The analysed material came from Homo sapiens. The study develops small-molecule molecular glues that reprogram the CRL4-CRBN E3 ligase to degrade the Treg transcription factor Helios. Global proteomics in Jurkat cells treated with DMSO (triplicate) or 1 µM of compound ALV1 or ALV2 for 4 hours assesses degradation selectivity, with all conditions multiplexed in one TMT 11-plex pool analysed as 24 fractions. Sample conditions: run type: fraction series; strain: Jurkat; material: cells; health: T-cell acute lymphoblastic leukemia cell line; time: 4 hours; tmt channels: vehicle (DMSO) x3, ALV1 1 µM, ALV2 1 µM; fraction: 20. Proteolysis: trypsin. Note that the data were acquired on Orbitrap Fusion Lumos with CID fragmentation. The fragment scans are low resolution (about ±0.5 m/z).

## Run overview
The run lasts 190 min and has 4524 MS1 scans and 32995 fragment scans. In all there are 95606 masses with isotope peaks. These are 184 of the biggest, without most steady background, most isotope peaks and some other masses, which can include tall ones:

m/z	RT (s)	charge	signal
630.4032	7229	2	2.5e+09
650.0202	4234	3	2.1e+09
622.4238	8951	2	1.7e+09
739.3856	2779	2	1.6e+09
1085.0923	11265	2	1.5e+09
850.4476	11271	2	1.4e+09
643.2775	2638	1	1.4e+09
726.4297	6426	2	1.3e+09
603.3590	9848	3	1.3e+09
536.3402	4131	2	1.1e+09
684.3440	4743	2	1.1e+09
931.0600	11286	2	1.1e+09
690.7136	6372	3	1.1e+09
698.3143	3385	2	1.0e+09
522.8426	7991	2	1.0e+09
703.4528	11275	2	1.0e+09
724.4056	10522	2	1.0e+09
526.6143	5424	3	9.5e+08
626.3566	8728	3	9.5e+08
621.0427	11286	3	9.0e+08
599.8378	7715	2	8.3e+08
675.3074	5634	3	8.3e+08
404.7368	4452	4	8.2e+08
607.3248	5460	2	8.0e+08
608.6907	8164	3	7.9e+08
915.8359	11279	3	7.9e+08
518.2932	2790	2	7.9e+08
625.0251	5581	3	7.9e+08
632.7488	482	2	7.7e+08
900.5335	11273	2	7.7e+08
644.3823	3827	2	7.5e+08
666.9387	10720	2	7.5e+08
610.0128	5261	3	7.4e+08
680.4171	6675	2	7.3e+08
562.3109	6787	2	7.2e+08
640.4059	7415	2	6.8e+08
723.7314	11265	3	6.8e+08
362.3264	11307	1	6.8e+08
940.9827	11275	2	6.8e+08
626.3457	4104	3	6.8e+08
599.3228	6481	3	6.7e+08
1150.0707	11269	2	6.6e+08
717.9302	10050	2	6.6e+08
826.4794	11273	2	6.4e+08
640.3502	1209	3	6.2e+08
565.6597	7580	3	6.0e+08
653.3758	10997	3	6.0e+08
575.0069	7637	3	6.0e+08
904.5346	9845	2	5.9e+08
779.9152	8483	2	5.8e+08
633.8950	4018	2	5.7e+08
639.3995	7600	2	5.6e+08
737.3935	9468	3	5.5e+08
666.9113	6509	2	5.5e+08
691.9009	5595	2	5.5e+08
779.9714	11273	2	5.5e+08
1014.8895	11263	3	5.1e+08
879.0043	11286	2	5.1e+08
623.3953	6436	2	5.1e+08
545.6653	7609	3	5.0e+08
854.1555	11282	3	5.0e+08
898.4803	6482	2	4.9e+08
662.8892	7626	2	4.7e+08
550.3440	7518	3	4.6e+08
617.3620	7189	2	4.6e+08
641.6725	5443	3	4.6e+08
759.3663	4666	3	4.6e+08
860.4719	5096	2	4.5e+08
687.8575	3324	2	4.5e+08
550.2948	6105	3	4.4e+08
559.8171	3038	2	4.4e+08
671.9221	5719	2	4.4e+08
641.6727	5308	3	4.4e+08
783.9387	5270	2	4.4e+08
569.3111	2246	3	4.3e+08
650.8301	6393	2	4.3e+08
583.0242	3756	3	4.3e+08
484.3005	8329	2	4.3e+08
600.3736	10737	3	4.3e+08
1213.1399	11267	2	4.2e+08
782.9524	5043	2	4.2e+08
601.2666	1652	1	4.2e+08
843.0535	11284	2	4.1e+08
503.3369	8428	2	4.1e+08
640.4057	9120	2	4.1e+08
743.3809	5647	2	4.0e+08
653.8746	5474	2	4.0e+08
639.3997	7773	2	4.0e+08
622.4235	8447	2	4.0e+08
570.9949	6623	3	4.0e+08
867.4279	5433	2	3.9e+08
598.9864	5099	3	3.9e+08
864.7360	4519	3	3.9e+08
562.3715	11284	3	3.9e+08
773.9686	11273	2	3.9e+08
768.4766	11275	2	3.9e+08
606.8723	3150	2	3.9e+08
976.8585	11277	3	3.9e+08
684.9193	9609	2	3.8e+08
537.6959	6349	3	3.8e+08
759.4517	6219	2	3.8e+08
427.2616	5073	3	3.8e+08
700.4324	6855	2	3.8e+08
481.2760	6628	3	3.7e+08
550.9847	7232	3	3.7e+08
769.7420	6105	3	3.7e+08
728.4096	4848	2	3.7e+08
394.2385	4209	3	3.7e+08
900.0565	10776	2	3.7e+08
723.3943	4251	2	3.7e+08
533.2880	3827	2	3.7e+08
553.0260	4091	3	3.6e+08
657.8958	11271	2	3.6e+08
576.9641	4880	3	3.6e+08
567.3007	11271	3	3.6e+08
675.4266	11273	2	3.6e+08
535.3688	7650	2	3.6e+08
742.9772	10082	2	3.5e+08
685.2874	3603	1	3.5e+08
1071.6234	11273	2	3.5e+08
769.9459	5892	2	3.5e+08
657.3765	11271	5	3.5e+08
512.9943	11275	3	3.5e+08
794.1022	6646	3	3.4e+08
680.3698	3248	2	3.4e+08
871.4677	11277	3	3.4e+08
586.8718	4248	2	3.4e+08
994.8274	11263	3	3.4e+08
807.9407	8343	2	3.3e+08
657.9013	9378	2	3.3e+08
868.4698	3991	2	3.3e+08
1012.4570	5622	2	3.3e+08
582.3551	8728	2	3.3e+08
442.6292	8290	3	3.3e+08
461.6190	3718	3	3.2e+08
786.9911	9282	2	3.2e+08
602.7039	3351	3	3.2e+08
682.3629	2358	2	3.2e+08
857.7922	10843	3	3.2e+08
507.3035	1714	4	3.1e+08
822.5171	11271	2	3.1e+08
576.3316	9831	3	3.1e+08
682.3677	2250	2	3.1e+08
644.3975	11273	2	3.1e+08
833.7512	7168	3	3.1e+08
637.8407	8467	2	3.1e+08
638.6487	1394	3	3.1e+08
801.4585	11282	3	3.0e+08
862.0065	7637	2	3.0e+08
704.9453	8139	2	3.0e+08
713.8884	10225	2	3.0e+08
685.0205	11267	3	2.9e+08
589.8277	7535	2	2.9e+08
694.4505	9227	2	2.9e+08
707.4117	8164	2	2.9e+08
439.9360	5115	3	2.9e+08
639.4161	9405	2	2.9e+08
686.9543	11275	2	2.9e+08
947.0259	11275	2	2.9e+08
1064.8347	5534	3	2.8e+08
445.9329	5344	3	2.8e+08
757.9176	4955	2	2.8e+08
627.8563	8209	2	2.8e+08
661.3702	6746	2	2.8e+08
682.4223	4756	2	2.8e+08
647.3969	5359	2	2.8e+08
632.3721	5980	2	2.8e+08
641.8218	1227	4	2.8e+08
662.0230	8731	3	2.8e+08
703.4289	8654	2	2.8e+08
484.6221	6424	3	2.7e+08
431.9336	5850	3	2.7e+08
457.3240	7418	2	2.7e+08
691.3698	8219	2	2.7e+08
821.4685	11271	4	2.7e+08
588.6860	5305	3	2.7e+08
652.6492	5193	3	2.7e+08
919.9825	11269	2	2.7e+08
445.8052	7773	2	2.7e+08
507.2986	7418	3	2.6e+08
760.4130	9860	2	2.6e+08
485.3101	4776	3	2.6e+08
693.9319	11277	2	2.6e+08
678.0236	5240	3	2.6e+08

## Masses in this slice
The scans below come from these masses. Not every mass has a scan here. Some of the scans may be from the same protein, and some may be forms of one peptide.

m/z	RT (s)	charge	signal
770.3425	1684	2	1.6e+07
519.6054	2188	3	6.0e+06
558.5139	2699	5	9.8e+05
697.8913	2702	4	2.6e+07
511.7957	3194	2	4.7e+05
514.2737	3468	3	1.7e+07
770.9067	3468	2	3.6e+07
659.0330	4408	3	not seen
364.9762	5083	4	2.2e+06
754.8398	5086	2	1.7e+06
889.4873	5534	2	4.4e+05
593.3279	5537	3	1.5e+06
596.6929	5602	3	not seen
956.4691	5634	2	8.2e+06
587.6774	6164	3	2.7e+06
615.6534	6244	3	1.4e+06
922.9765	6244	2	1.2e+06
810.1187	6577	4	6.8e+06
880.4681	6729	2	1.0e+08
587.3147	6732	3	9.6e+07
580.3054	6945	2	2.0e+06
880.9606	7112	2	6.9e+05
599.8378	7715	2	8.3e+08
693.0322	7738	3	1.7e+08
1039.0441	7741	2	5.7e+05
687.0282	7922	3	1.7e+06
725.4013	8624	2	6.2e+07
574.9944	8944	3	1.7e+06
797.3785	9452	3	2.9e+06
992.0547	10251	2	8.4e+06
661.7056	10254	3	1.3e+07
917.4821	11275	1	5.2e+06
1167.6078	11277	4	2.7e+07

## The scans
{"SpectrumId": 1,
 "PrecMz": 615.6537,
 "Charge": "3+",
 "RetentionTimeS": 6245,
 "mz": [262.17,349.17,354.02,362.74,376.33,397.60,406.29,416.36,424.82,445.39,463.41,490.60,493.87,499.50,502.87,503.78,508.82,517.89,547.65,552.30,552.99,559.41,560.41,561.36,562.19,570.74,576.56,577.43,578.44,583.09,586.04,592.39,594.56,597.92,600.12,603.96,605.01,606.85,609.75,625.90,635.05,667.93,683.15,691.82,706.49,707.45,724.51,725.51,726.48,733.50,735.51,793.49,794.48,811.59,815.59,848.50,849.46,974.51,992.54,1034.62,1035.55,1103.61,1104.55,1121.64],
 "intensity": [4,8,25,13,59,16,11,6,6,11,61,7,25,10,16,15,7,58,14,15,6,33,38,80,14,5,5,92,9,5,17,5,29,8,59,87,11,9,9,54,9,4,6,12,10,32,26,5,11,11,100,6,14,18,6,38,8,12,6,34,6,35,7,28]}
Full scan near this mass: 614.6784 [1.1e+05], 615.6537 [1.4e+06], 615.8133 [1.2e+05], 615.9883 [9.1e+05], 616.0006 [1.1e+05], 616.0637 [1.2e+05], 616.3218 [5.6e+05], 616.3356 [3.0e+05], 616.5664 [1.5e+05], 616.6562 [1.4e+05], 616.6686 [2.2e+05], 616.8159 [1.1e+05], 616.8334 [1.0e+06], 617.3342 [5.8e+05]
Possible sequences: {"[TMT6plex]-VSSTEDWSFNSK[TMT6plex]": "99%"}
Protein: Beta-mannosidase (MANBA, O00462)
Assigned peaks:
362.74: y(4)++
376.33: y(1)
406.29: y(5)++
416.36: b(2)
424.82: b(6)++
445.39: y(2)-H2O
463.41: y(2)
499.50: y(6)++
508.82: b(7)-H2O++
517.89: b(7)++
552.30: b(8)-H2O++
559.41: y(3)-H2O
560.41: y(3)-NH3
561.36: b(8)++
577.43: y(3)
578.44: y(3) 13C
609.75: prec-H2O+++
625.90: b(9)-H2O++
635.05: b(9)++
683.15: b(10)-H2O++
691.82: b(10)++
706.49: y(4)-H2O or y(10)-H2O++
724.51: y(4)
725.51: y(4) 13C
726.48: b(11)-H2O++
733.50: b(5)
735.51: b(11)++
793.49: y(5)-H2O
794.48: y(5)-NH3
811.59: y(5)
848.50: b(6)
849.46: b(6) 13C
1034.62: b(7)
1035.55: b(7) 13C
1103.61: b(8)-H2O
1104.55: b(8)-H2O 13C
1121.64: b(8)

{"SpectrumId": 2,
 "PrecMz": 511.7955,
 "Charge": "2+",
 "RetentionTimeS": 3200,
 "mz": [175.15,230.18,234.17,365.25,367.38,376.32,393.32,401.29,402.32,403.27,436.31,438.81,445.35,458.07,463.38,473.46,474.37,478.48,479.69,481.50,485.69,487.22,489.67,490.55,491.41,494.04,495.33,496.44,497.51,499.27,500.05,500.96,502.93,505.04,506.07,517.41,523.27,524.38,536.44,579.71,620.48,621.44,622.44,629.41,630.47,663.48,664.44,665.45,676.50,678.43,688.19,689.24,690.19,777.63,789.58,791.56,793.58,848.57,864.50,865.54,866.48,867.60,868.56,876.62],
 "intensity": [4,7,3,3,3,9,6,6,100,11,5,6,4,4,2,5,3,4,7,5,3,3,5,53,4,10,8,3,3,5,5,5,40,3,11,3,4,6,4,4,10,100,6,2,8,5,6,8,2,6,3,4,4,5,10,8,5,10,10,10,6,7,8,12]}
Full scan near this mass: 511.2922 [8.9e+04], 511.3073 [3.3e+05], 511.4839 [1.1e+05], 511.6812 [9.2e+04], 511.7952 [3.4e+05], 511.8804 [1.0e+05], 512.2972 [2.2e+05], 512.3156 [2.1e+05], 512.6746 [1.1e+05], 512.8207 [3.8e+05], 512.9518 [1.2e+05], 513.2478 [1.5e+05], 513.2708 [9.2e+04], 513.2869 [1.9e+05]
Possible sequences: {"[TMT6plex]-DGSFIVR": "30%", "[TMT6plex]-DGIIYGR": "10%", "anything else": "60%"}
Assigned peaks, assuming the first:
175.15: y(1)
402.32: b(2)
403.27: b(2) 13C
502.93: prec-H2O++
517.41: y(4)-NH3
621.44: y(5)
622.44: y(5) 13C
678.43: y(6)
848.57: b(6)

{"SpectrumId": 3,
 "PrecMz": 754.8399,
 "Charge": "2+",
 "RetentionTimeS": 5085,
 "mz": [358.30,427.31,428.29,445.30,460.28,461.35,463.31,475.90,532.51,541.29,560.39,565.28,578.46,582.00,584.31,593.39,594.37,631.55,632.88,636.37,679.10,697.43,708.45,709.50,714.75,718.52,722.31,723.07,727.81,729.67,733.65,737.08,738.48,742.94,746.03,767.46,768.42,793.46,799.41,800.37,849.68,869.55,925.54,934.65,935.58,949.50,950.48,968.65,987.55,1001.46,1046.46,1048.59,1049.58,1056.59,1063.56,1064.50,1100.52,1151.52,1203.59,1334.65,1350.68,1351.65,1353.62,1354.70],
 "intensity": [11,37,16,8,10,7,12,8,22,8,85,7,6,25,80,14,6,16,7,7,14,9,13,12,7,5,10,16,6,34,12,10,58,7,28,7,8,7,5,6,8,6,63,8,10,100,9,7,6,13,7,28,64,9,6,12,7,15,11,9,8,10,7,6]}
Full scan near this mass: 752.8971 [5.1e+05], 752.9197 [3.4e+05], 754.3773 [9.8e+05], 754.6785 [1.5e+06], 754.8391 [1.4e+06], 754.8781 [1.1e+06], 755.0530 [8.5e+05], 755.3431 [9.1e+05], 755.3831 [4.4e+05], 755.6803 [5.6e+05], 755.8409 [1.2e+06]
Possible sequences: {"[TMT6plex]-QSN[Deamidated]SYDMFMR": "99%"}
Protein: Aspartate--tRNA ligase, cytoplasmic (DARS1, P14868)
Assigned peaks:
358.30: b(1)
427.31: b(2)-H2O
445.30: b(2)
560.39: b(3)
584.31: y(4)
746.03: prec-H2O++
793.46: b(5)-NH3
925.54: b(6)
949.50: y(7)
950.48: y(7) 13C
1046.46: y(8)-H2O
1056.59: b(7)
1064.50: y(8)
1151.52: y(9)
1203.59: b(8)
1334.65: b(9)

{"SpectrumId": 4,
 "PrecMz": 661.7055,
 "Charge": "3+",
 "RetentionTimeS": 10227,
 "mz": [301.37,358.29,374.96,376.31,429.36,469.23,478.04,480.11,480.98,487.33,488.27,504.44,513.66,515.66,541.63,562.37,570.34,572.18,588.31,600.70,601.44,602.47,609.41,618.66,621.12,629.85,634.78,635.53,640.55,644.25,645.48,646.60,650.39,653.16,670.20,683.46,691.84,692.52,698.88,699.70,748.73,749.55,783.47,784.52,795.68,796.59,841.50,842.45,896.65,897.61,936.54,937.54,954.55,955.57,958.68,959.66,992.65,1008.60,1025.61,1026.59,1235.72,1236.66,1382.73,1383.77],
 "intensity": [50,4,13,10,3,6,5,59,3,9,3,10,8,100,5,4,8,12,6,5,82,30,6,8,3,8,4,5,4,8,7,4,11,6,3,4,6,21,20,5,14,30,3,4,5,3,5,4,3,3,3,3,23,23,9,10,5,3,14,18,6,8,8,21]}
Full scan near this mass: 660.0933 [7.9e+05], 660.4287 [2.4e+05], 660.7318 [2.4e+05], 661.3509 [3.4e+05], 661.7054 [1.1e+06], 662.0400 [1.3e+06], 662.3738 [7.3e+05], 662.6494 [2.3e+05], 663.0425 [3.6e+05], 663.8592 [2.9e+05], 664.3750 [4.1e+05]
Possible sequences: {"EEEVTGPVIAPLFPQK[TMT6plex]": "99%"}
Protein: U5 small nuclear ribonucleoprotein 200 kDa helicase (SNRNP200, O75643)
Assigned peaks:
301.37: y(3)++
374.96: y(4)++
376.31: y(1)
478.04: b(9)++
480.11: y(6)++
487.33: b(4)
488.27: b(4) 13C
504.44: y(2)
513.66: b(10)++
515.66: y(7)++
570.34: b(5)-H2O
572.18: y(8)++
588.31: b(5)
601.44: y(3)
602.47: y(3) 13C
609.41: b(12)-H2O++
618.66: b(12)++
670.20: y(10)++
698.88: y(11)++
748.73: y(4) or y(12)++
795.68: b(15)-H2O++
841.50: b(8)
936.54: b(9)-H2O
954.55: b(9)
958.68: y(6)
1025.61: b(10)
1235.72: b(12)
1382.73: b(13)

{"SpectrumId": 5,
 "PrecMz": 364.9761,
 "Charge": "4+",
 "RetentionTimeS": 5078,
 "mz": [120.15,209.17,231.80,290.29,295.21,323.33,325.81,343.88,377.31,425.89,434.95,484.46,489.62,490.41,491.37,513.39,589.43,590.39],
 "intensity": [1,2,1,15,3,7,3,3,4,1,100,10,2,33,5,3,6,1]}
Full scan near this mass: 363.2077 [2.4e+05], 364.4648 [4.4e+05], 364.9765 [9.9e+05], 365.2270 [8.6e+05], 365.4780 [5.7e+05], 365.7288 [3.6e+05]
Possible sequences: {"[TMT6plex]-FLVFAHHK[TMT6plex]": "99%"}
Protein: SWI/SNF-related matrix-associated actin-dependent regulator of chromatin subfamily A-like protein 1 (SMARCAL1, Q9NZC9)
Assigned peaks:
120.15: immonium F
290.29: y(5)+++
295.21: b(3)++
323.33: y(6)+++
325.81: y(3)++
377.31: b(1)
434.95: y(5)++
484.46: y(6)++
490.41: b(2)
491.37: b(2) 13C
513.39: y(2)
589.43: b(3)
590.39: b(3) 13C

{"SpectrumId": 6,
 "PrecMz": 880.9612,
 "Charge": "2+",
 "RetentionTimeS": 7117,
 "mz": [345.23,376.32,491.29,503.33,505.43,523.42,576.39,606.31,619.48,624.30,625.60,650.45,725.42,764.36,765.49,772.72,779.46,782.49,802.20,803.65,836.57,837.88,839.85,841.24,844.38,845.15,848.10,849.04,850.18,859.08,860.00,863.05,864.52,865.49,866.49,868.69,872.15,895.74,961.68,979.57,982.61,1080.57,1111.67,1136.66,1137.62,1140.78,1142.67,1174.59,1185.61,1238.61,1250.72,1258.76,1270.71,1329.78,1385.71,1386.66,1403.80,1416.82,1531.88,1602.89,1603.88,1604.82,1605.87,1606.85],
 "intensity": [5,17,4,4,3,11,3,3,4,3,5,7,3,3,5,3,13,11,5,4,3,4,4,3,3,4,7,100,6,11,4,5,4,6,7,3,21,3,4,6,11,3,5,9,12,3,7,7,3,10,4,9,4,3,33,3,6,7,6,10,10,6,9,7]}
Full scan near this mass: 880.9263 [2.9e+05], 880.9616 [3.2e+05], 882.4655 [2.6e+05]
Possible sequences: {"[TMT6plex]-N[Deamidated]SAFESLYQDK[TMT6plex]": "99%"}
Protein: U5 small nuclear ribonucleoprotein 200 kDa helicase (SNRNP200, O75643)
Assigned peaks:
345.23: b(1)
376.32: y(1)
491.29: y(2)
503.33: b(3)
619.48: y(3)
650.45: b(4)
765.49: y(4)-NH3
779.46: b(5)
782.49: y(4)
866.49: b(6)
872.15: prec-H2O++
961.68: b(7)-H2O
979.57: b(7)
982.61: y(6)
1111.67: y(7)
1142.67: b(8)
1258.76: y(8)
1270.71: b(9)
1329.78: y(9)
1385.71: b(10)
1386.66: b(10) 13C
1416.82: y(10)

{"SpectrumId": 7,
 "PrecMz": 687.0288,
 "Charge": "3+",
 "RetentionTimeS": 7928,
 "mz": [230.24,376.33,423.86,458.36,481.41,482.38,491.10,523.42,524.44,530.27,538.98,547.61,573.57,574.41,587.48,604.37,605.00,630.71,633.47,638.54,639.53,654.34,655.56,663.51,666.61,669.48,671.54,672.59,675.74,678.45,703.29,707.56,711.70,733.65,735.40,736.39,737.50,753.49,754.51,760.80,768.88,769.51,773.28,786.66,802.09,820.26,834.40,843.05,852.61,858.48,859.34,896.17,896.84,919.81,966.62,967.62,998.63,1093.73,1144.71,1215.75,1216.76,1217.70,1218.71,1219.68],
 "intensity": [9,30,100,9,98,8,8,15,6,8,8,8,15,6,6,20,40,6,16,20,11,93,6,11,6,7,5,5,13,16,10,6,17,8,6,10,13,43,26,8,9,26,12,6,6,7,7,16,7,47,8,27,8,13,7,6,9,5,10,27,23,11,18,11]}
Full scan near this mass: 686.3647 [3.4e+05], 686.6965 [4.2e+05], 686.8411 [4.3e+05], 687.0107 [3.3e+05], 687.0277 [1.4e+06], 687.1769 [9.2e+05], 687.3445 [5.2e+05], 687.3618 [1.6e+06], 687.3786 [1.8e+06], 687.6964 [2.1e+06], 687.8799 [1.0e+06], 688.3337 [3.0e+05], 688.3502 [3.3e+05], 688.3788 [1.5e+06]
Possible sequences: {"[TMT6plex]-HINMDGT[Dehydrated]INVDDFK[TMT6plex]": "60%", "[TMT6plex]-HINMD[Dehydrated]GTINVDDFK[TMT6plex]": "25%", "anything else": "15%"}
Protein: U5 small nuclear ribonucleoprotein 200 kDa helicase (SNRNP200, O75643)
Assigned peaks, assuming the first:
376.33: y(1)
491.10: b(7)++
523.42: y(2)
524.44: y(2) 13C
547.61: b(8)++
604.37: b(9)++
638.54: y(3)
654.34: b(10)++
707.56: b(4)-H2O
711.70: b(11)++
733.65: y(11)++
735.40: y(4)-H2O
736.39: y(4)-NH3
753.49: y(4)
754.51: y(4) 13C
768.88: b(12)++
852.61: y(5)
966.62: y(6)
1093.73: b(8)

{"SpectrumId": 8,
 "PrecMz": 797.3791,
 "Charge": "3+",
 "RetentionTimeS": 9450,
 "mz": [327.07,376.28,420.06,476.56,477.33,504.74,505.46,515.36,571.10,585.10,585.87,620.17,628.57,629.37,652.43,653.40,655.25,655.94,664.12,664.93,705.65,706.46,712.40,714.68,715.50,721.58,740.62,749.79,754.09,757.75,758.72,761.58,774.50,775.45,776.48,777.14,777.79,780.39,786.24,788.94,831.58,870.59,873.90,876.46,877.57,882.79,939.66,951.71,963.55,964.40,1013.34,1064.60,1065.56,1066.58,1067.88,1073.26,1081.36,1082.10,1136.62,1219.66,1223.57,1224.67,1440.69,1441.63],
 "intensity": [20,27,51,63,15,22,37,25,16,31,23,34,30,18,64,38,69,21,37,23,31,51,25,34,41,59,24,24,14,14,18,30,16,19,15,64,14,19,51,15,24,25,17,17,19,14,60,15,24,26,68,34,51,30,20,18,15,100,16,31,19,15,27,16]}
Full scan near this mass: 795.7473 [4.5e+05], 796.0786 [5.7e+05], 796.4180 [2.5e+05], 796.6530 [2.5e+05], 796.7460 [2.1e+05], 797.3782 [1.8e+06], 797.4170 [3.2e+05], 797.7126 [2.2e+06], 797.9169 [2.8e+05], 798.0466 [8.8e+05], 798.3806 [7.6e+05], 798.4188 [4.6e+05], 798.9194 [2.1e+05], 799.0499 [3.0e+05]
Possible sequences: {"[TMT6plex]-DVAHWLGC[Carbamidomethyl]SATSTFNFHPN": "99%"}
Protein: U5 small nuclear ribonucleoprotein 200 kDa helicase (SNRNP200, O75643)
Assigned peaks:
327.07: b(4)++
420.06: b(5)++
476.56: b(6)++
504.74: b(7)++
515.36: b(3)
585.10: b(8)++
628.57: b(9)++ or y(5)
652.43: b(4)
664.12: b(10)++
705.65: b(11)-H2O++
714.68: b(11)++
775.45: y(6)
777.14: y(14)++
876.46: y(7)
951.71: b(6)
963.55: y(8)
1064.60: y(9)
1081.36: b(17)++

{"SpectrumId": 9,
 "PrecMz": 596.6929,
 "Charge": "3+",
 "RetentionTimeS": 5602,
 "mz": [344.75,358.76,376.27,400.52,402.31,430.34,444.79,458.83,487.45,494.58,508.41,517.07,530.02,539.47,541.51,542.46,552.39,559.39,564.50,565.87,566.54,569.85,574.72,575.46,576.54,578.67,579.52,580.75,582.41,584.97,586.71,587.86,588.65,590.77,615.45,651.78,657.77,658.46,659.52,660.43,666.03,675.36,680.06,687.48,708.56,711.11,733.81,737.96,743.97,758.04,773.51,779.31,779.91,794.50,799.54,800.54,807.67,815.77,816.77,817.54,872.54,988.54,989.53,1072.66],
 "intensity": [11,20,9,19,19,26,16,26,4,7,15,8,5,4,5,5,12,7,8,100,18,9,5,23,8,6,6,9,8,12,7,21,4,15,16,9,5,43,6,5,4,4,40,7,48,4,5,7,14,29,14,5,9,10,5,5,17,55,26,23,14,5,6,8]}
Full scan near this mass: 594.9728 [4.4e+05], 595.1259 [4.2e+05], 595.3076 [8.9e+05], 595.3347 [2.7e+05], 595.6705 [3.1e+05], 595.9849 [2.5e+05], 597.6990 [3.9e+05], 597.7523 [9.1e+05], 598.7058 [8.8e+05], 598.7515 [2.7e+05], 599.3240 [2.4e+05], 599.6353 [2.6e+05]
Possible sequences: {"[TMT6plex]-K[TMT6plex]ESIVDVEGVVR": "99%"}
Protein: Aspartate--tRNA ligase, cytoplasmic (DARS1, P14868)
Assigned peaks:
358.76: b(2)++
402.31: b(3)++
430.34: y(4)
458.83: b(4)++
508.41: b(5)++
559.39: y(5)
565.87: b(6)++
590.77: prec-H2O+++
615.45: b(7)++
658.46: y(6)
659.52: y(6) 13C
680.06: b(8)++
708.56: b(9)++
758.04: b(10)++
773.51: y(7)
807.67: b(11)++
872.54: y(8)
1072.66: y(10)

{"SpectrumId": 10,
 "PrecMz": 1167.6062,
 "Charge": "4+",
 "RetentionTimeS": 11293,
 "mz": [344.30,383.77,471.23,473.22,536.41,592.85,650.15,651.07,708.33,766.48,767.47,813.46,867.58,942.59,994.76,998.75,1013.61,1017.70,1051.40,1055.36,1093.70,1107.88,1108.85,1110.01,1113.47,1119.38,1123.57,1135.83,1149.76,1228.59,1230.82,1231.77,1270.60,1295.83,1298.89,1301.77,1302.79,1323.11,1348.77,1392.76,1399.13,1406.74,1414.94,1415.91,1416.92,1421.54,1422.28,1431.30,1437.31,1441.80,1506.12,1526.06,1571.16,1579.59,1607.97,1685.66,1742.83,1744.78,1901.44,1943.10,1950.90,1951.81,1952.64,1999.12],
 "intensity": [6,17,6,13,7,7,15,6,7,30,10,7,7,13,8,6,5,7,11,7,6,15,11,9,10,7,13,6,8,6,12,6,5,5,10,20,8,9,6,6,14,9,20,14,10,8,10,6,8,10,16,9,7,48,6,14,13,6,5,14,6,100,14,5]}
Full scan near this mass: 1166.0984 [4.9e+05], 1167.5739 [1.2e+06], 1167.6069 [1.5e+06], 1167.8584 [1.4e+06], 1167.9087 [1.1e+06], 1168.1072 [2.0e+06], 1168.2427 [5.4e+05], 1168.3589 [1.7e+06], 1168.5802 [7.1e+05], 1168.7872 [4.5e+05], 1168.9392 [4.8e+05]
Possible sequences: {"[TMT6plex]-THLYTLILNPDN[Deamidated]SFEILVDQSVVNSGNLLNDMTPPVNPSR": "30%", "[TMT6plex]-THLYTLILNPDNSFEILVDQSVVNSGNLLN[Deamidated]DMTPPVNPSR": "20%", "[TMT6plex]-THLYTLILNPDNSFEILVDQSVVNSGNLLNDMTPPVNPSR selected as M+1": "15%", "[TMT6plex]-THLYTLILN[Deamidated]PDNSFEILVDQSVVNSGNLLNDMTPPVNPSR": "10%", "anything else": "25%"}
Protein: Calnexin (CANX, P27824), if the peptide is right
Assigned peaks, assuming the first:
383.77: y(7)++
473.22: y(4)
536.41: b(7)++
592.85: b(8)++
650.15: b(9)++
766.48: y(7)
767.47: y(7) 13C
867.58: y(8)
998.75: y(9)
1051.40: b(16)++
1113.47: y(10)
1298.89: b(9)
1323.11: b(21)++
1579.59: y(29)++
1685.66: y(31)++
1742.83: y(32)++
1901.44: b(32)++
1951.81: b(33)++

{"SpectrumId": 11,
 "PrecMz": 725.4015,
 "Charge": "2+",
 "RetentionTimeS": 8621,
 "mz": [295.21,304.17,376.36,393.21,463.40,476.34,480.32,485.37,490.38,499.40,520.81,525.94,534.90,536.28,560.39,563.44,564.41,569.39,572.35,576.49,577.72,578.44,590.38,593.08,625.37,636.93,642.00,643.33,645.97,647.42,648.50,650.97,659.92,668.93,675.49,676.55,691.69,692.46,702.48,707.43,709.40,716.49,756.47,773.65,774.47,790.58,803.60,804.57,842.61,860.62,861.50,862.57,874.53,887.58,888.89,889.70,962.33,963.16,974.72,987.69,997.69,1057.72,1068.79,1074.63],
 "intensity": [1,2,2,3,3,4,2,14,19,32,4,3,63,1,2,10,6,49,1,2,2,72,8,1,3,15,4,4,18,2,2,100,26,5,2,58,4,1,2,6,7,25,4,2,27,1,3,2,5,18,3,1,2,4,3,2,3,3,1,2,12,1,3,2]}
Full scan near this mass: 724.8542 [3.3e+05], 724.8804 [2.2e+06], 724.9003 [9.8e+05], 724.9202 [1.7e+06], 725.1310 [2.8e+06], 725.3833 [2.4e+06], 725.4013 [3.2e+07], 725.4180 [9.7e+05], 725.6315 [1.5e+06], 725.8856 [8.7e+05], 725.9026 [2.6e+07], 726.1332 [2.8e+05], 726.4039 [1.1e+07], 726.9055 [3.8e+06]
Possible sequences: {"[TMT6plex]-YGLLPSHASYL": "99%"}
Protein: Threonylcarbamoyl-AMP synthase (YRDC, Q86U90)
Assigned peaks:
295.21: y(2)
393.21: b(1)
490.38: b(7)-H2O++
499.40: b(7)++
534.90: b(8)++
563.44: b(3)
578.44: b(9)++
590.38: y(5)
648.50: a(4)
659.92: b(10)++
676.55: b(4)
716.49: prec-H2O++
756.47: y(7)-H2O
773.65: b(5)
774.47: y(7)
842.61: b(6)-H2O
860.62: b(6)
861.50: b(6) 13C
887.58: y(8)
997.69: b(7)
1068.79: b(8)

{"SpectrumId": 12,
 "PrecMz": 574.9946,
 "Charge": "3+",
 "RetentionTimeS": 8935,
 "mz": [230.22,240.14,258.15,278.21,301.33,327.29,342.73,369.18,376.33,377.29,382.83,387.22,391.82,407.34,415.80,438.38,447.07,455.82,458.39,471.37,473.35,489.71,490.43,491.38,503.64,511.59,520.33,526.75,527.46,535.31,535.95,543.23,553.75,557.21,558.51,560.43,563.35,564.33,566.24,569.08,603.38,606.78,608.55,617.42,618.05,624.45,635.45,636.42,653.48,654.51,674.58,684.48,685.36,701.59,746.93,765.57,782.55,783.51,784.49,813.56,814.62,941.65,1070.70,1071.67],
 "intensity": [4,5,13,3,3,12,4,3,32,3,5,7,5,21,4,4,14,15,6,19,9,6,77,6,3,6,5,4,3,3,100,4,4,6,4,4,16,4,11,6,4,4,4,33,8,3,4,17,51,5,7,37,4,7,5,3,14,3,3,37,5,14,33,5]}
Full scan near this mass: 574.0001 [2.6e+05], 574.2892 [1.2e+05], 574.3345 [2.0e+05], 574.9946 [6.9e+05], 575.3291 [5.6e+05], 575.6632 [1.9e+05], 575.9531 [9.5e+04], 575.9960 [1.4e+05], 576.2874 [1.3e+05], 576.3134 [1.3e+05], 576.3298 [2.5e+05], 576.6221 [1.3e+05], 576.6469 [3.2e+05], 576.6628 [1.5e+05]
Possible sequences: {"[TMT6plex]-LDLLEQEYNK[TMT6plex]": "99%"}
Protein: Centrosomal protein of 57 kDa (CEP57, Q86XR8)
Assigned peaks:
327.29: y(3)++
376.33: y(1)
377.29: y(1) 13C
391.82: y(4)++
407.34: b(5)++
447.07: y(5)-H2O++
455.82: y(5)++
458.39: b(2)
471.37: b(6)++
473.35: y(2)-NH3
490.43: y(2)
491.38: y(2) 13C
520.33: y(6)++
535.95: b(7)++
617.42: b(8)++
635.45: y(3)-H2O
636.42: y(3)-NH3
653.48: y(3)
654.51: y(3) 13C
674.58: b(9)++
684.48: b(4)
685.36: b(4) 13C
782.55: y(4)
783.51: y(4) 13C
813.56: b(5)
814.62: b(5) 13C
941.65: b(6)
1070.70: b(7)
1071.67: b(7) 13C

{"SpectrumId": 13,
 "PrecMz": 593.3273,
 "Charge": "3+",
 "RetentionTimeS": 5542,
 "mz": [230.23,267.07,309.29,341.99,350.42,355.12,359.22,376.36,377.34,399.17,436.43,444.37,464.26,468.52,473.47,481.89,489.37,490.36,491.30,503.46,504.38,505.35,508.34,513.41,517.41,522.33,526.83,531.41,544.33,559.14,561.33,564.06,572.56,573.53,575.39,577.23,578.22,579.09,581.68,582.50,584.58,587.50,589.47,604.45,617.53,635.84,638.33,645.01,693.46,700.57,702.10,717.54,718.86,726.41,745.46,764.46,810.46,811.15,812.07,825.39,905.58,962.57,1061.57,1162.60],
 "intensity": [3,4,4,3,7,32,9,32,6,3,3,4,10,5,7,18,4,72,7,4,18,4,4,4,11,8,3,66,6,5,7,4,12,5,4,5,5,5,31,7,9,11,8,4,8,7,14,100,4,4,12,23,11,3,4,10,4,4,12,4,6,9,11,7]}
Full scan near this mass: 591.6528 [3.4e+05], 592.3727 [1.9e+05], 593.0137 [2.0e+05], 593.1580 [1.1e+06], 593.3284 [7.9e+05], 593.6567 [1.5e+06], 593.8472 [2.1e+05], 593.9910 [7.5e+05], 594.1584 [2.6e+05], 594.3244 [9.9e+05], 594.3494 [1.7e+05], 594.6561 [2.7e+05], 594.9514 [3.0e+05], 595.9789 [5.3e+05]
Possible sequences: {"[TMT6plex]-FSPPSC[Carbamidomethyl]GVQVNK[TMT6plex]": "99%"}
Protein: UDP-GalNAc:beta-1,3-N-acetylgalactosaminyltransferase 2 (B3GALNT2, Q8NCR0)
Assigned peaks:
359.22: y(4)++ or y(1)-NH3
376.36: y(1)
436.43: a(2)
444.37: b(6)-H2O++
464.26: b(2)
481.89: b(7)++
490.36: y(2)
491.30: y(2) 13C
517.41: y(7)++
522.33: b(8)-H2O++
531.41: b(8)++
561.33: b(3)
587.50: prec-H2O+++
589.47: y(3)
645.01: b(10)++
700.57: y(4)-NH3
702.10: b(11)++
717.54: y(4)
745.46: b(5)
905.58: b(6)
962.57: b(7)
1061.57: b(8)

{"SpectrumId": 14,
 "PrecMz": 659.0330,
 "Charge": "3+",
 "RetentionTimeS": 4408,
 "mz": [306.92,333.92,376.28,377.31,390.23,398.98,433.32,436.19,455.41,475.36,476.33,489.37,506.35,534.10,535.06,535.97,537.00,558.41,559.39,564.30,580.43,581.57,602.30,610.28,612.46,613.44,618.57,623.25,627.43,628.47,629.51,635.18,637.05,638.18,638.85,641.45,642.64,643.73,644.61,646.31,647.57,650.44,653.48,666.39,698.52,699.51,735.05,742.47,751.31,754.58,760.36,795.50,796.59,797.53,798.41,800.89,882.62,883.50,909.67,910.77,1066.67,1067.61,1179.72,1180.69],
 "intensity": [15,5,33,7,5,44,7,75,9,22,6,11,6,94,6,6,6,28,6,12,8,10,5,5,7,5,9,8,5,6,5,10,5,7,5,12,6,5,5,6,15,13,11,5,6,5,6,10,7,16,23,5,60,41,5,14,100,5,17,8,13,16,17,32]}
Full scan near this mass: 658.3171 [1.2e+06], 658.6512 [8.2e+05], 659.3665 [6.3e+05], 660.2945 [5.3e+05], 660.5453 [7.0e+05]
Possible sequences: {"[TMT6plex]-YLC[Carbamidomethyl]QSNALPSHVK[TMT6plex]": "99%"}
Protein: NEDD4-like E3 ubiquitin-protein ligase WWP1 (WWP1, Q9H0M0)
Assigned peaks:
306.92: y(3)++
376.28: y(1)
377.31: y(1) 13C
398.98: y(5)++
455.41: y(6)++
475.36: y(2)
476.33: y(2) 13C
489.37: b(6)-H2O++ or b(2)-NH3
506.35: b(2)
534.10: b(7)++
581.57: b(8)-H2O++
612.46: y(3)
653.48: prec-H2O+++
666.39: b(3)
796.59: y(5)
800.89: b(12)++
909.67: y(6)
910.77: y(6) 13C
1066.67: b(7)
1179.72: b(8)

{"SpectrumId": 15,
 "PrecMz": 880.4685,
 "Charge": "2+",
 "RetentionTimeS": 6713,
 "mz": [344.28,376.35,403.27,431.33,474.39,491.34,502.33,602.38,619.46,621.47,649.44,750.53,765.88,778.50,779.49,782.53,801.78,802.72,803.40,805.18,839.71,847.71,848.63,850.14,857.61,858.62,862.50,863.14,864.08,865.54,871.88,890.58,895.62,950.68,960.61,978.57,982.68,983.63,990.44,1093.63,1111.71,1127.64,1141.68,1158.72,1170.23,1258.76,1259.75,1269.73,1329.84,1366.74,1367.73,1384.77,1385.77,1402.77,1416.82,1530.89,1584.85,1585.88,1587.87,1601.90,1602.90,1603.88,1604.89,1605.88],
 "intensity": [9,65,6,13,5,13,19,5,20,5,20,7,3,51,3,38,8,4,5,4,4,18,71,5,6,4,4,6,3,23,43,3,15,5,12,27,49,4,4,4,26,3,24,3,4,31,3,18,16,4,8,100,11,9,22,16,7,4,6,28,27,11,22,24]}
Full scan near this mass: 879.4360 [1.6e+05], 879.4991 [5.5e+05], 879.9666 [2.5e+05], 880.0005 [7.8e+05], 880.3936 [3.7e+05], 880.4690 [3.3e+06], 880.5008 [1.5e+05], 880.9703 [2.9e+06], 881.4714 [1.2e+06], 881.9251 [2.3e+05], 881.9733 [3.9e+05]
Against scan 6, this peptide measures about 0.99 Da lighter. The peaks in common include scan 6's y(2), y(3), y(4), y(6), y(7), y(8), y(9) and y(10).
Possible sequences: {"[TMT6plex]-NSAFESLYQDK[TMT6plex]": "99%"}
Protein: U5 small nuclear ribonucleoprotein 200 kDa helicase (SNRNP200, O75643)
Assigned peaks:
344.28: b(1)
376.35: y(1)
403.27: a(2)
431.33: b(2)
491.34: y(2)
502.33: b(3)
602.38: y(3)-NH3
619.46: y(3)
621.47: a(4)
649.44: b(4)
750.53: a(5)
778.50: b(5)
779.49: b(5) 13C
782.53: y(4)
865.54: b(6)
871.88: prec-H2O++
895.62: y(5)
950.68: a(7)
960.61: b(7)-H2O
978.57: b(7)
982.68: y(6)
983.63: y(6) 13C
1093.63: y(7)-H2O
1111.71: y(7)
1141.68: b(8)
1258.76: y(8)
1259.75: y(8) 13C
1269.73: b(9)
1329.84: y(9)
1366.74: b(10)-H2O
1367.73: b(10)-NH3
1384.77: b(10)
1385.77: b(10) 13C
1416.82: y(10)

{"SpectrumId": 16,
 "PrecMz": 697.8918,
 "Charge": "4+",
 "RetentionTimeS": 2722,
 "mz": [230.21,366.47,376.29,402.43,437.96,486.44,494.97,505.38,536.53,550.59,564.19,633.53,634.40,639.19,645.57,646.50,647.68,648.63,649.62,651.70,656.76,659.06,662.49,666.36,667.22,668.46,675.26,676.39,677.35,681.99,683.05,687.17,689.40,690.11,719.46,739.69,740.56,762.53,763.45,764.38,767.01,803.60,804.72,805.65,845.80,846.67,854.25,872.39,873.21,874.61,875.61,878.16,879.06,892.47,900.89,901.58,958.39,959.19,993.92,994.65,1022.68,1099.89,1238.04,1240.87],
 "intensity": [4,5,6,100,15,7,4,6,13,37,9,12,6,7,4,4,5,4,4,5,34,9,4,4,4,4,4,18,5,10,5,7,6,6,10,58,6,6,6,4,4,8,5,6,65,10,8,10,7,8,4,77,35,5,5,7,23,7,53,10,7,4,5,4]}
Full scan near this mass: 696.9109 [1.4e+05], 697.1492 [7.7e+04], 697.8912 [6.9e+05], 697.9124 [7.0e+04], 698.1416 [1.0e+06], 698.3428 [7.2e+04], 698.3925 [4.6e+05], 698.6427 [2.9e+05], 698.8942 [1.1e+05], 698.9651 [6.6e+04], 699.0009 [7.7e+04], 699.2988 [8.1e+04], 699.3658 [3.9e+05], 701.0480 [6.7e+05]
Possible sequences: {"[TMT6plex]-K[TMT6plex]TDAPQPDVK[TMT6plex]EEEEEK[TMT6plex]": "99%"}
Protein: Calnexin (CANX, P27824)
Assigned peaks:
376.29: y(1)
402.43: b(3)++
437.96: b(4)++
486.44: b(5)++
505.38: y(2)
550.59: b(6)++
564.19: y(10)+++
656.76: b(8)++
676.39: b(12)+++
719.46: b(13)+++
739.69: y(8)++
763.45: y(4)
764.38: y(4) 13C
803.60: b(3)
804.72: b(3) 13C
845.80: y(10)++
874.61: b(4)
875.61: b(4) 13C
892.47: y(5)
958.39: y(12)++
993.92: y(13)++

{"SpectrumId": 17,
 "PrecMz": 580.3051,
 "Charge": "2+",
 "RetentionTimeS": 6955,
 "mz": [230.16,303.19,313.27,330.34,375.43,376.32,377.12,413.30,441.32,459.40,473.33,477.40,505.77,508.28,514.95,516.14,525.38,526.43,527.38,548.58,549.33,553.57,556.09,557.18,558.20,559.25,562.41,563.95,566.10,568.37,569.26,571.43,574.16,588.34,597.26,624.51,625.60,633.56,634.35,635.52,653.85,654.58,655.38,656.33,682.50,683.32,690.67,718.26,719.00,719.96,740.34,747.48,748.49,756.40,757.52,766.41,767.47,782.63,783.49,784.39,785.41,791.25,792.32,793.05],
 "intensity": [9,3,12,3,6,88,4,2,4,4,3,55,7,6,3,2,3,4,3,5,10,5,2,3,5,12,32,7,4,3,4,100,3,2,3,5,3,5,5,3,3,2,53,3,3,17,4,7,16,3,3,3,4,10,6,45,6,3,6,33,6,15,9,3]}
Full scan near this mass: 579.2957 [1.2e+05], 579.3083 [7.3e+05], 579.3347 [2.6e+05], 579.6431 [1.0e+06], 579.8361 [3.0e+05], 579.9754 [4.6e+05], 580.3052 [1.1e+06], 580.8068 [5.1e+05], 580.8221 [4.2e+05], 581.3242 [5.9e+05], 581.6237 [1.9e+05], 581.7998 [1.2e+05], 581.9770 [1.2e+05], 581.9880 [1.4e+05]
Possible sequences: unassigned

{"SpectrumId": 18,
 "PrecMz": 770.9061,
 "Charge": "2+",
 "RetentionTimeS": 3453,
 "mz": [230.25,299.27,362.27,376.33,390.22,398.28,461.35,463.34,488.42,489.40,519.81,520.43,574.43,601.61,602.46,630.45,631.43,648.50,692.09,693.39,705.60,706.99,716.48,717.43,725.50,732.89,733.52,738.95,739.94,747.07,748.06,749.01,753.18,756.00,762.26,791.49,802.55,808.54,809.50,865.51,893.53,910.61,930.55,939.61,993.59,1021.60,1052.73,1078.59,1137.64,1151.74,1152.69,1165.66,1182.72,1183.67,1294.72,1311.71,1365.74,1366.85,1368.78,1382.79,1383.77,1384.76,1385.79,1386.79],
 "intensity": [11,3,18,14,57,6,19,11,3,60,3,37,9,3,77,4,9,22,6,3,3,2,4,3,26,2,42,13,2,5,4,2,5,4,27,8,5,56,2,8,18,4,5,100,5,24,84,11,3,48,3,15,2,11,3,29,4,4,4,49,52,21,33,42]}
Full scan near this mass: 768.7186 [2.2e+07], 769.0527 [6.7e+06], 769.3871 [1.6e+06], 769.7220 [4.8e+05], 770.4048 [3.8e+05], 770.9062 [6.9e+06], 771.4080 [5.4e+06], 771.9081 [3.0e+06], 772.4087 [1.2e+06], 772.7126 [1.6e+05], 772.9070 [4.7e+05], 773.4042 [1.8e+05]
Possible sequences: {"[TMT6plex]-C[Carbamidomethyl]VIMC[Carbamidomethyl]QGSK[TMT6plex]": "99%"}
Protein: U5 small nuclear ribonucleoprotein 200 kDa helicase (SNRNP200, O75643)
Assigned peaks:
362.27: a(1)
376.33: y(1)
390.22: b(1)
461.35: a(2)
463.34: y(2)
489.40: b(2)
520.43: y(3)
574.43: a(3)
602.46: b(3)
630.45: y(4)-H2O
631.43: y(4)-NH3
648.50: y(4)
705.60: a(4)
716.48: b(4)-NH3
733.52: b(4)
762.26: prec-H2O++
791.49: y(5)-NH3
808.54: y(5)
809.50: y(5) 13C
865.51: a(5)
893.53: b(5)
939.61: y(6)
993.59: a(6)
1021.60: b(6)
1052.73: y(7)
1078.59: b(7)
1137.64: a(8)
1151.74: y(8)
1152.69: y(8) 13C
1165.66: b(8)

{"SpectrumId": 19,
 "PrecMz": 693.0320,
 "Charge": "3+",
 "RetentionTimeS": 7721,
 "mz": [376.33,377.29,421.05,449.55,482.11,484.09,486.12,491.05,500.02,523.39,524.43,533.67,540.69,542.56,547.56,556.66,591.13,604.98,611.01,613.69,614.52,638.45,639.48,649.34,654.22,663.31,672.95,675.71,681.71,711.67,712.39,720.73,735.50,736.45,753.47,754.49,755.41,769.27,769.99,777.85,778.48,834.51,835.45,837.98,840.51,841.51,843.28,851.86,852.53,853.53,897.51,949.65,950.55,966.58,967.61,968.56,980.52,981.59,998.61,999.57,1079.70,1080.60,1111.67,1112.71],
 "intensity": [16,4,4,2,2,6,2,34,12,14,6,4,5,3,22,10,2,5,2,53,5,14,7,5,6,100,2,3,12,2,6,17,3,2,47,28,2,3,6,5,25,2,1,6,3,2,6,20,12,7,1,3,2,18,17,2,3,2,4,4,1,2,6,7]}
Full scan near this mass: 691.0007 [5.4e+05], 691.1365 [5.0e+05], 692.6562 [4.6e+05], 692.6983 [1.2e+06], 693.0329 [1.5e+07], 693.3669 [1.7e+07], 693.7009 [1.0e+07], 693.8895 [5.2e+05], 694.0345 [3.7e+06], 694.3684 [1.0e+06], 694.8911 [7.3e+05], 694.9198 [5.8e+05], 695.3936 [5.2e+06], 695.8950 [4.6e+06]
Possible sequences: {"[TMT6plex]-HINMDGTINVDDFK[TMT6plex]": "99%"}
Protein: U5 small nuclear ribonucleoprotein 200 kDa helicase (SNRNP200, O75643)
Assigned peaks:
376.33: y(1)
491.05: b(7)-H2O++
500.02: b(7)++
523.39: y(2)
524.43: y(2) 13C
547.56: b(8)-H2O++
556.66: b(8)++
613.69: b(9)++
638.45: y(3)
639.48: y(3) 13C
663.31: b(10)++
720.73: b(11)++
735.50: y(4)-H2O
736.45: y(4)-H2O 13C
753.47: y(4)
754.49: y(4) 13C
777.85: b(12)++
840.51: b(5)
851.86: b(13)++
852.53: y(5)
853.53: y(5) 13C
897.51: b(6)
966.58: y(6)
980.52: b(7)-H2O
998.61: b(7)
999.57: b(7) 13C
1079.70: y(7)
1111.67: b(8)

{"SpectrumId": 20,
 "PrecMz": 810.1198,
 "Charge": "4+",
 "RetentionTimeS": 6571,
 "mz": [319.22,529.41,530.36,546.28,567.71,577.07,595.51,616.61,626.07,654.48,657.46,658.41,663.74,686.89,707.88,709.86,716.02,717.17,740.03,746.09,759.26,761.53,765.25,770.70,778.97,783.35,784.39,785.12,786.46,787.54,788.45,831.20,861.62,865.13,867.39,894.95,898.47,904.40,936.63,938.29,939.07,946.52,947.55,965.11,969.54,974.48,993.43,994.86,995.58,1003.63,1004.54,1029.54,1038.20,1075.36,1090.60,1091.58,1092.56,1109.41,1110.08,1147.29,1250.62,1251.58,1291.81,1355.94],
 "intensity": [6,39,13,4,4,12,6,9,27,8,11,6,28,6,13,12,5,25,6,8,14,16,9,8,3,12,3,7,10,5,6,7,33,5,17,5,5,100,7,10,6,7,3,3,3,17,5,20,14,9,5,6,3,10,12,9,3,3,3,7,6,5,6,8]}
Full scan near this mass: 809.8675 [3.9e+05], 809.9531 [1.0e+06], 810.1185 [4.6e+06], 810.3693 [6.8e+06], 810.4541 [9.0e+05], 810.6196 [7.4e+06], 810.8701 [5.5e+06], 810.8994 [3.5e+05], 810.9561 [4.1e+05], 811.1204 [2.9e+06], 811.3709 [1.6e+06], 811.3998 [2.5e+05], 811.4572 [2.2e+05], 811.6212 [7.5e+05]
Possible sequences: {"[TMT6plex]-LEYGGQTWHEHC[Carbamidomethyl]FLC[Carbamidomethyl]SGC[Carbamidomethyl]EQPLGSR": "99%"}
Protein: Four and a half LIM domains protein 3 (FHL3, Q13643)
Assigned peaks:
319.22: y(3)
529.41: y(5)
530.36: y(5) 13C
577.07: b(12)+++
626.07: y(11)++ or b(13)+++
657.46: y(6)
658.41: y(6) 13C
663.74: b(14)+++
716.02: b(10)++
786.46: y(7)
787.54: y(7) 13C
904.40: y(15)++
938.29: b(13)++
946.52: y(8)
947.55: y(8) 13C
994.86: b(14)++
1003.63: y(9)
1004.54: y(9) 13C
1090.60: y(10)
1091.58: y(10) 13C
1250.62: y(11)
1251.58: y(11) 13C

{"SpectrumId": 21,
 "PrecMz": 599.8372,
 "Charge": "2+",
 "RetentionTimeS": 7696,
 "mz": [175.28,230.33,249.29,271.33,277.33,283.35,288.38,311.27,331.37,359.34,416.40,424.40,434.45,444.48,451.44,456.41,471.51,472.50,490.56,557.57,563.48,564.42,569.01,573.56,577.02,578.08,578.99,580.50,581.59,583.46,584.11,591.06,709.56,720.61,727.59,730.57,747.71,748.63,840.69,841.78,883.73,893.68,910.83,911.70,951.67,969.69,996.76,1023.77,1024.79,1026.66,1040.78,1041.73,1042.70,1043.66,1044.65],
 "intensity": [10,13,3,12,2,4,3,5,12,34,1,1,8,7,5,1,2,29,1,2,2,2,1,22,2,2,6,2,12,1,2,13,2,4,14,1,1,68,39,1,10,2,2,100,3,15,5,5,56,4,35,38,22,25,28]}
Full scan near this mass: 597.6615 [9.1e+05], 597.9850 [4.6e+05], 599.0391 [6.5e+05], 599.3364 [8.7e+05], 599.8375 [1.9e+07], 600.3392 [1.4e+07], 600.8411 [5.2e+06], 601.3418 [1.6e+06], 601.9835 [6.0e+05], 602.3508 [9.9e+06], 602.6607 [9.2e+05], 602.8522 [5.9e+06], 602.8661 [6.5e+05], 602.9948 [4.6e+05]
Possible sequences: {"[TMT6plex]-ELEFYLR": "70%", "anything else": "30%"}
Protein: Small ribosomal subunit protein eS8 (RPS8, P62241), if the peptide is right
Assigned peaks:
175.28: y(1)
271.33: y(2)-NH3
288.38: y(2)
331.37: a(1)
359.34: b(1)
434.45: y(3)-NH3
444.48: a(2)
451.44: y(3)
472.50: b(2)
573.56: a(3)
580.50: y(4)-H2O
581.59: y(4)-NH3
591.06: prec-H2O++
720.61: a(4)
727.59: y(5)
730.57: b(4)-H2O
748.63: b(4)
840.69: y(6)
841.78: y(6) 13C
883.73: a(5)
893.68: b(5)-H2O
911.70: b(5)
996.76: a(6)
1024.79: b(6)

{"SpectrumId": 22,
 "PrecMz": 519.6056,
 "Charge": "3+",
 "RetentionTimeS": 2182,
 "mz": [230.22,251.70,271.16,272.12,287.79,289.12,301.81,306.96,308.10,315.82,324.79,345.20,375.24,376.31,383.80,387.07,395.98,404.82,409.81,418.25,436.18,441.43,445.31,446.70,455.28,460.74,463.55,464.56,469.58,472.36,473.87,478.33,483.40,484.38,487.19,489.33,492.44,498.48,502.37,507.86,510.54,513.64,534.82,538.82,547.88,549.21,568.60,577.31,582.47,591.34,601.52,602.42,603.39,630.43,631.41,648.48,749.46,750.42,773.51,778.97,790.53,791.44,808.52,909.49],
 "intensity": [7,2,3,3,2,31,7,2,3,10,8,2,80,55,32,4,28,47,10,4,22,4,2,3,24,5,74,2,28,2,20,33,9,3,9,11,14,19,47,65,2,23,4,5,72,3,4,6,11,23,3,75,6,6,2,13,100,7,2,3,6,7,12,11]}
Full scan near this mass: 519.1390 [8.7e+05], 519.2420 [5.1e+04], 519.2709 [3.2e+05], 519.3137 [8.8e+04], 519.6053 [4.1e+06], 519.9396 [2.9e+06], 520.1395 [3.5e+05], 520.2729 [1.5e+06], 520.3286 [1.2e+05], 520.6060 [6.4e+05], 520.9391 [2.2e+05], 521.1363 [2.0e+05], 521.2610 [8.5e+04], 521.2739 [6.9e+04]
Compared with scan 18, the neutral mass is about 16.00 Da heavier. The peaks in common include scan 18's b(2), b(3), y(1), y(2), y(4) and y(5). Moved by the same mass: scan 18's b(4) to 749.46, b(5) to 909.49.
Possible sequences: {"[TMT6plex]-C[Carbamidomethyl]VIM[Oxidation]C[Carbamidomethyl]QGSK[TMT6plex]": "99%"}
Protein: U5 small nuclear ribonucleoprotein 200 kDa helicase (SNRNP200, O75643)
Assigned peaks:
315.82: y(4)-H2O++
324.79: y(4)++
375.24: b(4)++
376.31: y(1)
395.98: y(5)-H2O++
404.82: y(5)++
455.28: b(5)++
463.55: y(2)
464.56: y(2) 13C
478.33: y(6)++
489.33: b(2)
502.37: y(3)-H2O
513.64: prec-H2O+++
534.82: y(7)++
538.82: b(7)-H2O++
547.88: b(7)++
582.47: b(8)-H2O++
591.34: b(8)++
602.42: b(3)
603.39: b(3) 13C
630.43: y(4)-H2O
648.48: y(4)
749.46: b(4)
750.42: b(4) 13C
791.44: y(5)-NH3
808.52: y(5)
909.49: b(5)

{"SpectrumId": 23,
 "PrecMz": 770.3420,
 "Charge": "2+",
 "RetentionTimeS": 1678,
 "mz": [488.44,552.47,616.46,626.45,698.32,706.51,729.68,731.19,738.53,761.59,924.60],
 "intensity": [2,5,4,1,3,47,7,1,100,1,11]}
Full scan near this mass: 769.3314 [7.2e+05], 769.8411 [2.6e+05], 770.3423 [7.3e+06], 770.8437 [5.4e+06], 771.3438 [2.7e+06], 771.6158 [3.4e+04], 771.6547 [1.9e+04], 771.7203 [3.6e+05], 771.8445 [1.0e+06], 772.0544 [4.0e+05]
Possible sequences: {"[TMT6plex]-QSNSYDM[Oxidation]FM[Oxidation]R": "60%", "anything else": "40%"}
Protein: Aspartate--tRNA ligase, cytoplasmic (DARS1, P14868), if the peptide is right
Assigned peaks:
616.46: y(4)
924.60: b(6)

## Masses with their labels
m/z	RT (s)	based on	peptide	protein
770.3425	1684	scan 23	[TMT6plex]-QSNSYDM[Oxidation]FM[Oxidation]R (uncertain)	DARS1, if the peptide is right
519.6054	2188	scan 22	[TMT6plex]-C[Carbamidomethyl]VIM[Oxidation]C[Carbamidomethyl]QGSK[TMT6plex]	SNRNP200
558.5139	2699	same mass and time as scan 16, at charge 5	[TMT6plex]-K[TMT6plex]TDAPQPDVK[TMT6plex]EEEEEK[TMT6plex]	CANX
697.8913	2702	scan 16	[TMT6plex]-K[TMT6plex]TDAPQPDVK[TMT6plex]EEEEEK[TMT6plex]	CANX
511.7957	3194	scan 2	[TMT6plex]-DGSFIVR (only a guess)	-
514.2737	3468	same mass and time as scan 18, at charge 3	[TMT6plex]-C[Carbamidomethyl]VIMC[Carbamidomethyl]QGSK[TMT6plex]	SNRNP200
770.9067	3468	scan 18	[TMT6plex]-C[Carbamidomethyl]VIMC[Carbamidomethyl]QGSK[TMT6plex]	SNRNP200
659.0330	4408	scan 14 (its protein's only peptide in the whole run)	[TMT6plex]-YLC[Carbamidomethyl]QSNALPSHVK[TMT6plex]	WWP1 (rests on one peptide)
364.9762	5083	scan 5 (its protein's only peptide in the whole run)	[TMT6plex]-FLVFAHHK[TMT6plex]	SMARCAL1 (rests on one peptide)
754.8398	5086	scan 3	[TMT6plex]-QSN[Deamidated]SYDMFMR	DARS1
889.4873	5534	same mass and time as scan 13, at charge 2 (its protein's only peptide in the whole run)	[TMT6plex]-FSPPSC[Carbamidomethyl]GVQVNK[TMT6plex]	B3GALNT2 (rests on one peptide)
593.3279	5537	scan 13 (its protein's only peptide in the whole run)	[TMT6plex]-FSPPSC[Carbamidomethyl]GVQVNK[TMT6plex]	B3GALNT2 (rests on one peptide)
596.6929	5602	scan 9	[TMT6plex]-K[TMT6plex]ESIVDVEGVVR	DARS1
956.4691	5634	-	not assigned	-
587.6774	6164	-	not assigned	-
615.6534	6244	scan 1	[TMT6plex]-VSSTEDWSFNSK[TMT6plex]	MANBA
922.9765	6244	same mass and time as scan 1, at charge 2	[TMT6plex]-VSSTEDWSFNSK[TMT6plex]	MANBA
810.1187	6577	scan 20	[TMT6plex]-LEYGGQTWHEHC[Carbamidomethyl]FLC[Carbamidomethyl]SGC[Carbamidomethyl]EQPLGSR	FHL3
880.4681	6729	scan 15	[TMT6plex]-NSAFESLYQDK[TMT6plex]	SNRNP200
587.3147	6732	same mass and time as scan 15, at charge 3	[TMT6plex]-NSAFESLYQDK[TMT6plex]	SNRNP200
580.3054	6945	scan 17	not assigned	-
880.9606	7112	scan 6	[TMT6plex]-N[Deamidated]SAFESLYQDK[TMT6plex]	SNRNP200
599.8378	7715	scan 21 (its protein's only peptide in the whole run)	[TMT6plex]-ELEFYLR (uncertain)	RPS8, if the peptide is right (rests on one peptide)
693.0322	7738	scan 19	[TMT6plex]-HINMDGTINVDDFK[TMT6plex]	SNRNP200
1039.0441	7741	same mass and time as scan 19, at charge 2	[TMT6plex]-HINMDGTINVDDFK[TMT6plex]	SNRNP200
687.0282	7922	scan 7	[TMT6plex]-HINMDGT[Dehydrated]INVDDFK[TMT6plex] (site uncertain)	SNRNP200
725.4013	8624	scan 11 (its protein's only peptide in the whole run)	[TMT6plex]-YGLLPSHASYL	YRDC (rests on one peptide)
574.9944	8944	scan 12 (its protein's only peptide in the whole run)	[TMT6plex]-LDLLEQEYNK[TMT6plex]	CEP57 (rests on one peptide)
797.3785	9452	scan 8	[TMT6plex]-DVAHWLGC[Carbamidomethyl]SATSTFNFHPN	SNRNP200
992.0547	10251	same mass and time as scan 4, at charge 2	EEEVTGPVIAPLFPQK[TMT6plex]	SNRNP200
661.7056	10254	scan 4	EEEVTGPVIAPLFPQK[TMT6plex]	SNRNP200
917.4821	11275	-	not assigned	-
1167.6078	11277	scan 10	[TMT6plex]-THLYTLILNPDN[Deamidated]SFEILVDQSVVNSGNLLNDMTPPVNPSR (only a guess)	CANX, if the peptide is right

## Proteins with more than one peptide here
- Scans 3 and 9: 2 peptides of Aspartate--tRNA ligase, cytoplasmic (DARS1, P14868). These scans cover residues 110-121 and 412-421 of its 501 residues. Scan 23 may belong here too.
- Scans 4, 6, 7, 8, 15, 18, 19 and 22: 5 peptides of U5 small nuclear ribonucleoprotein 200 kDa helicase (SNRNP200, O75643). These scans cover residues 524-537, 1314-1324, 1499-1517, 1702-1710 and 2044-2059 of its 2136 residues.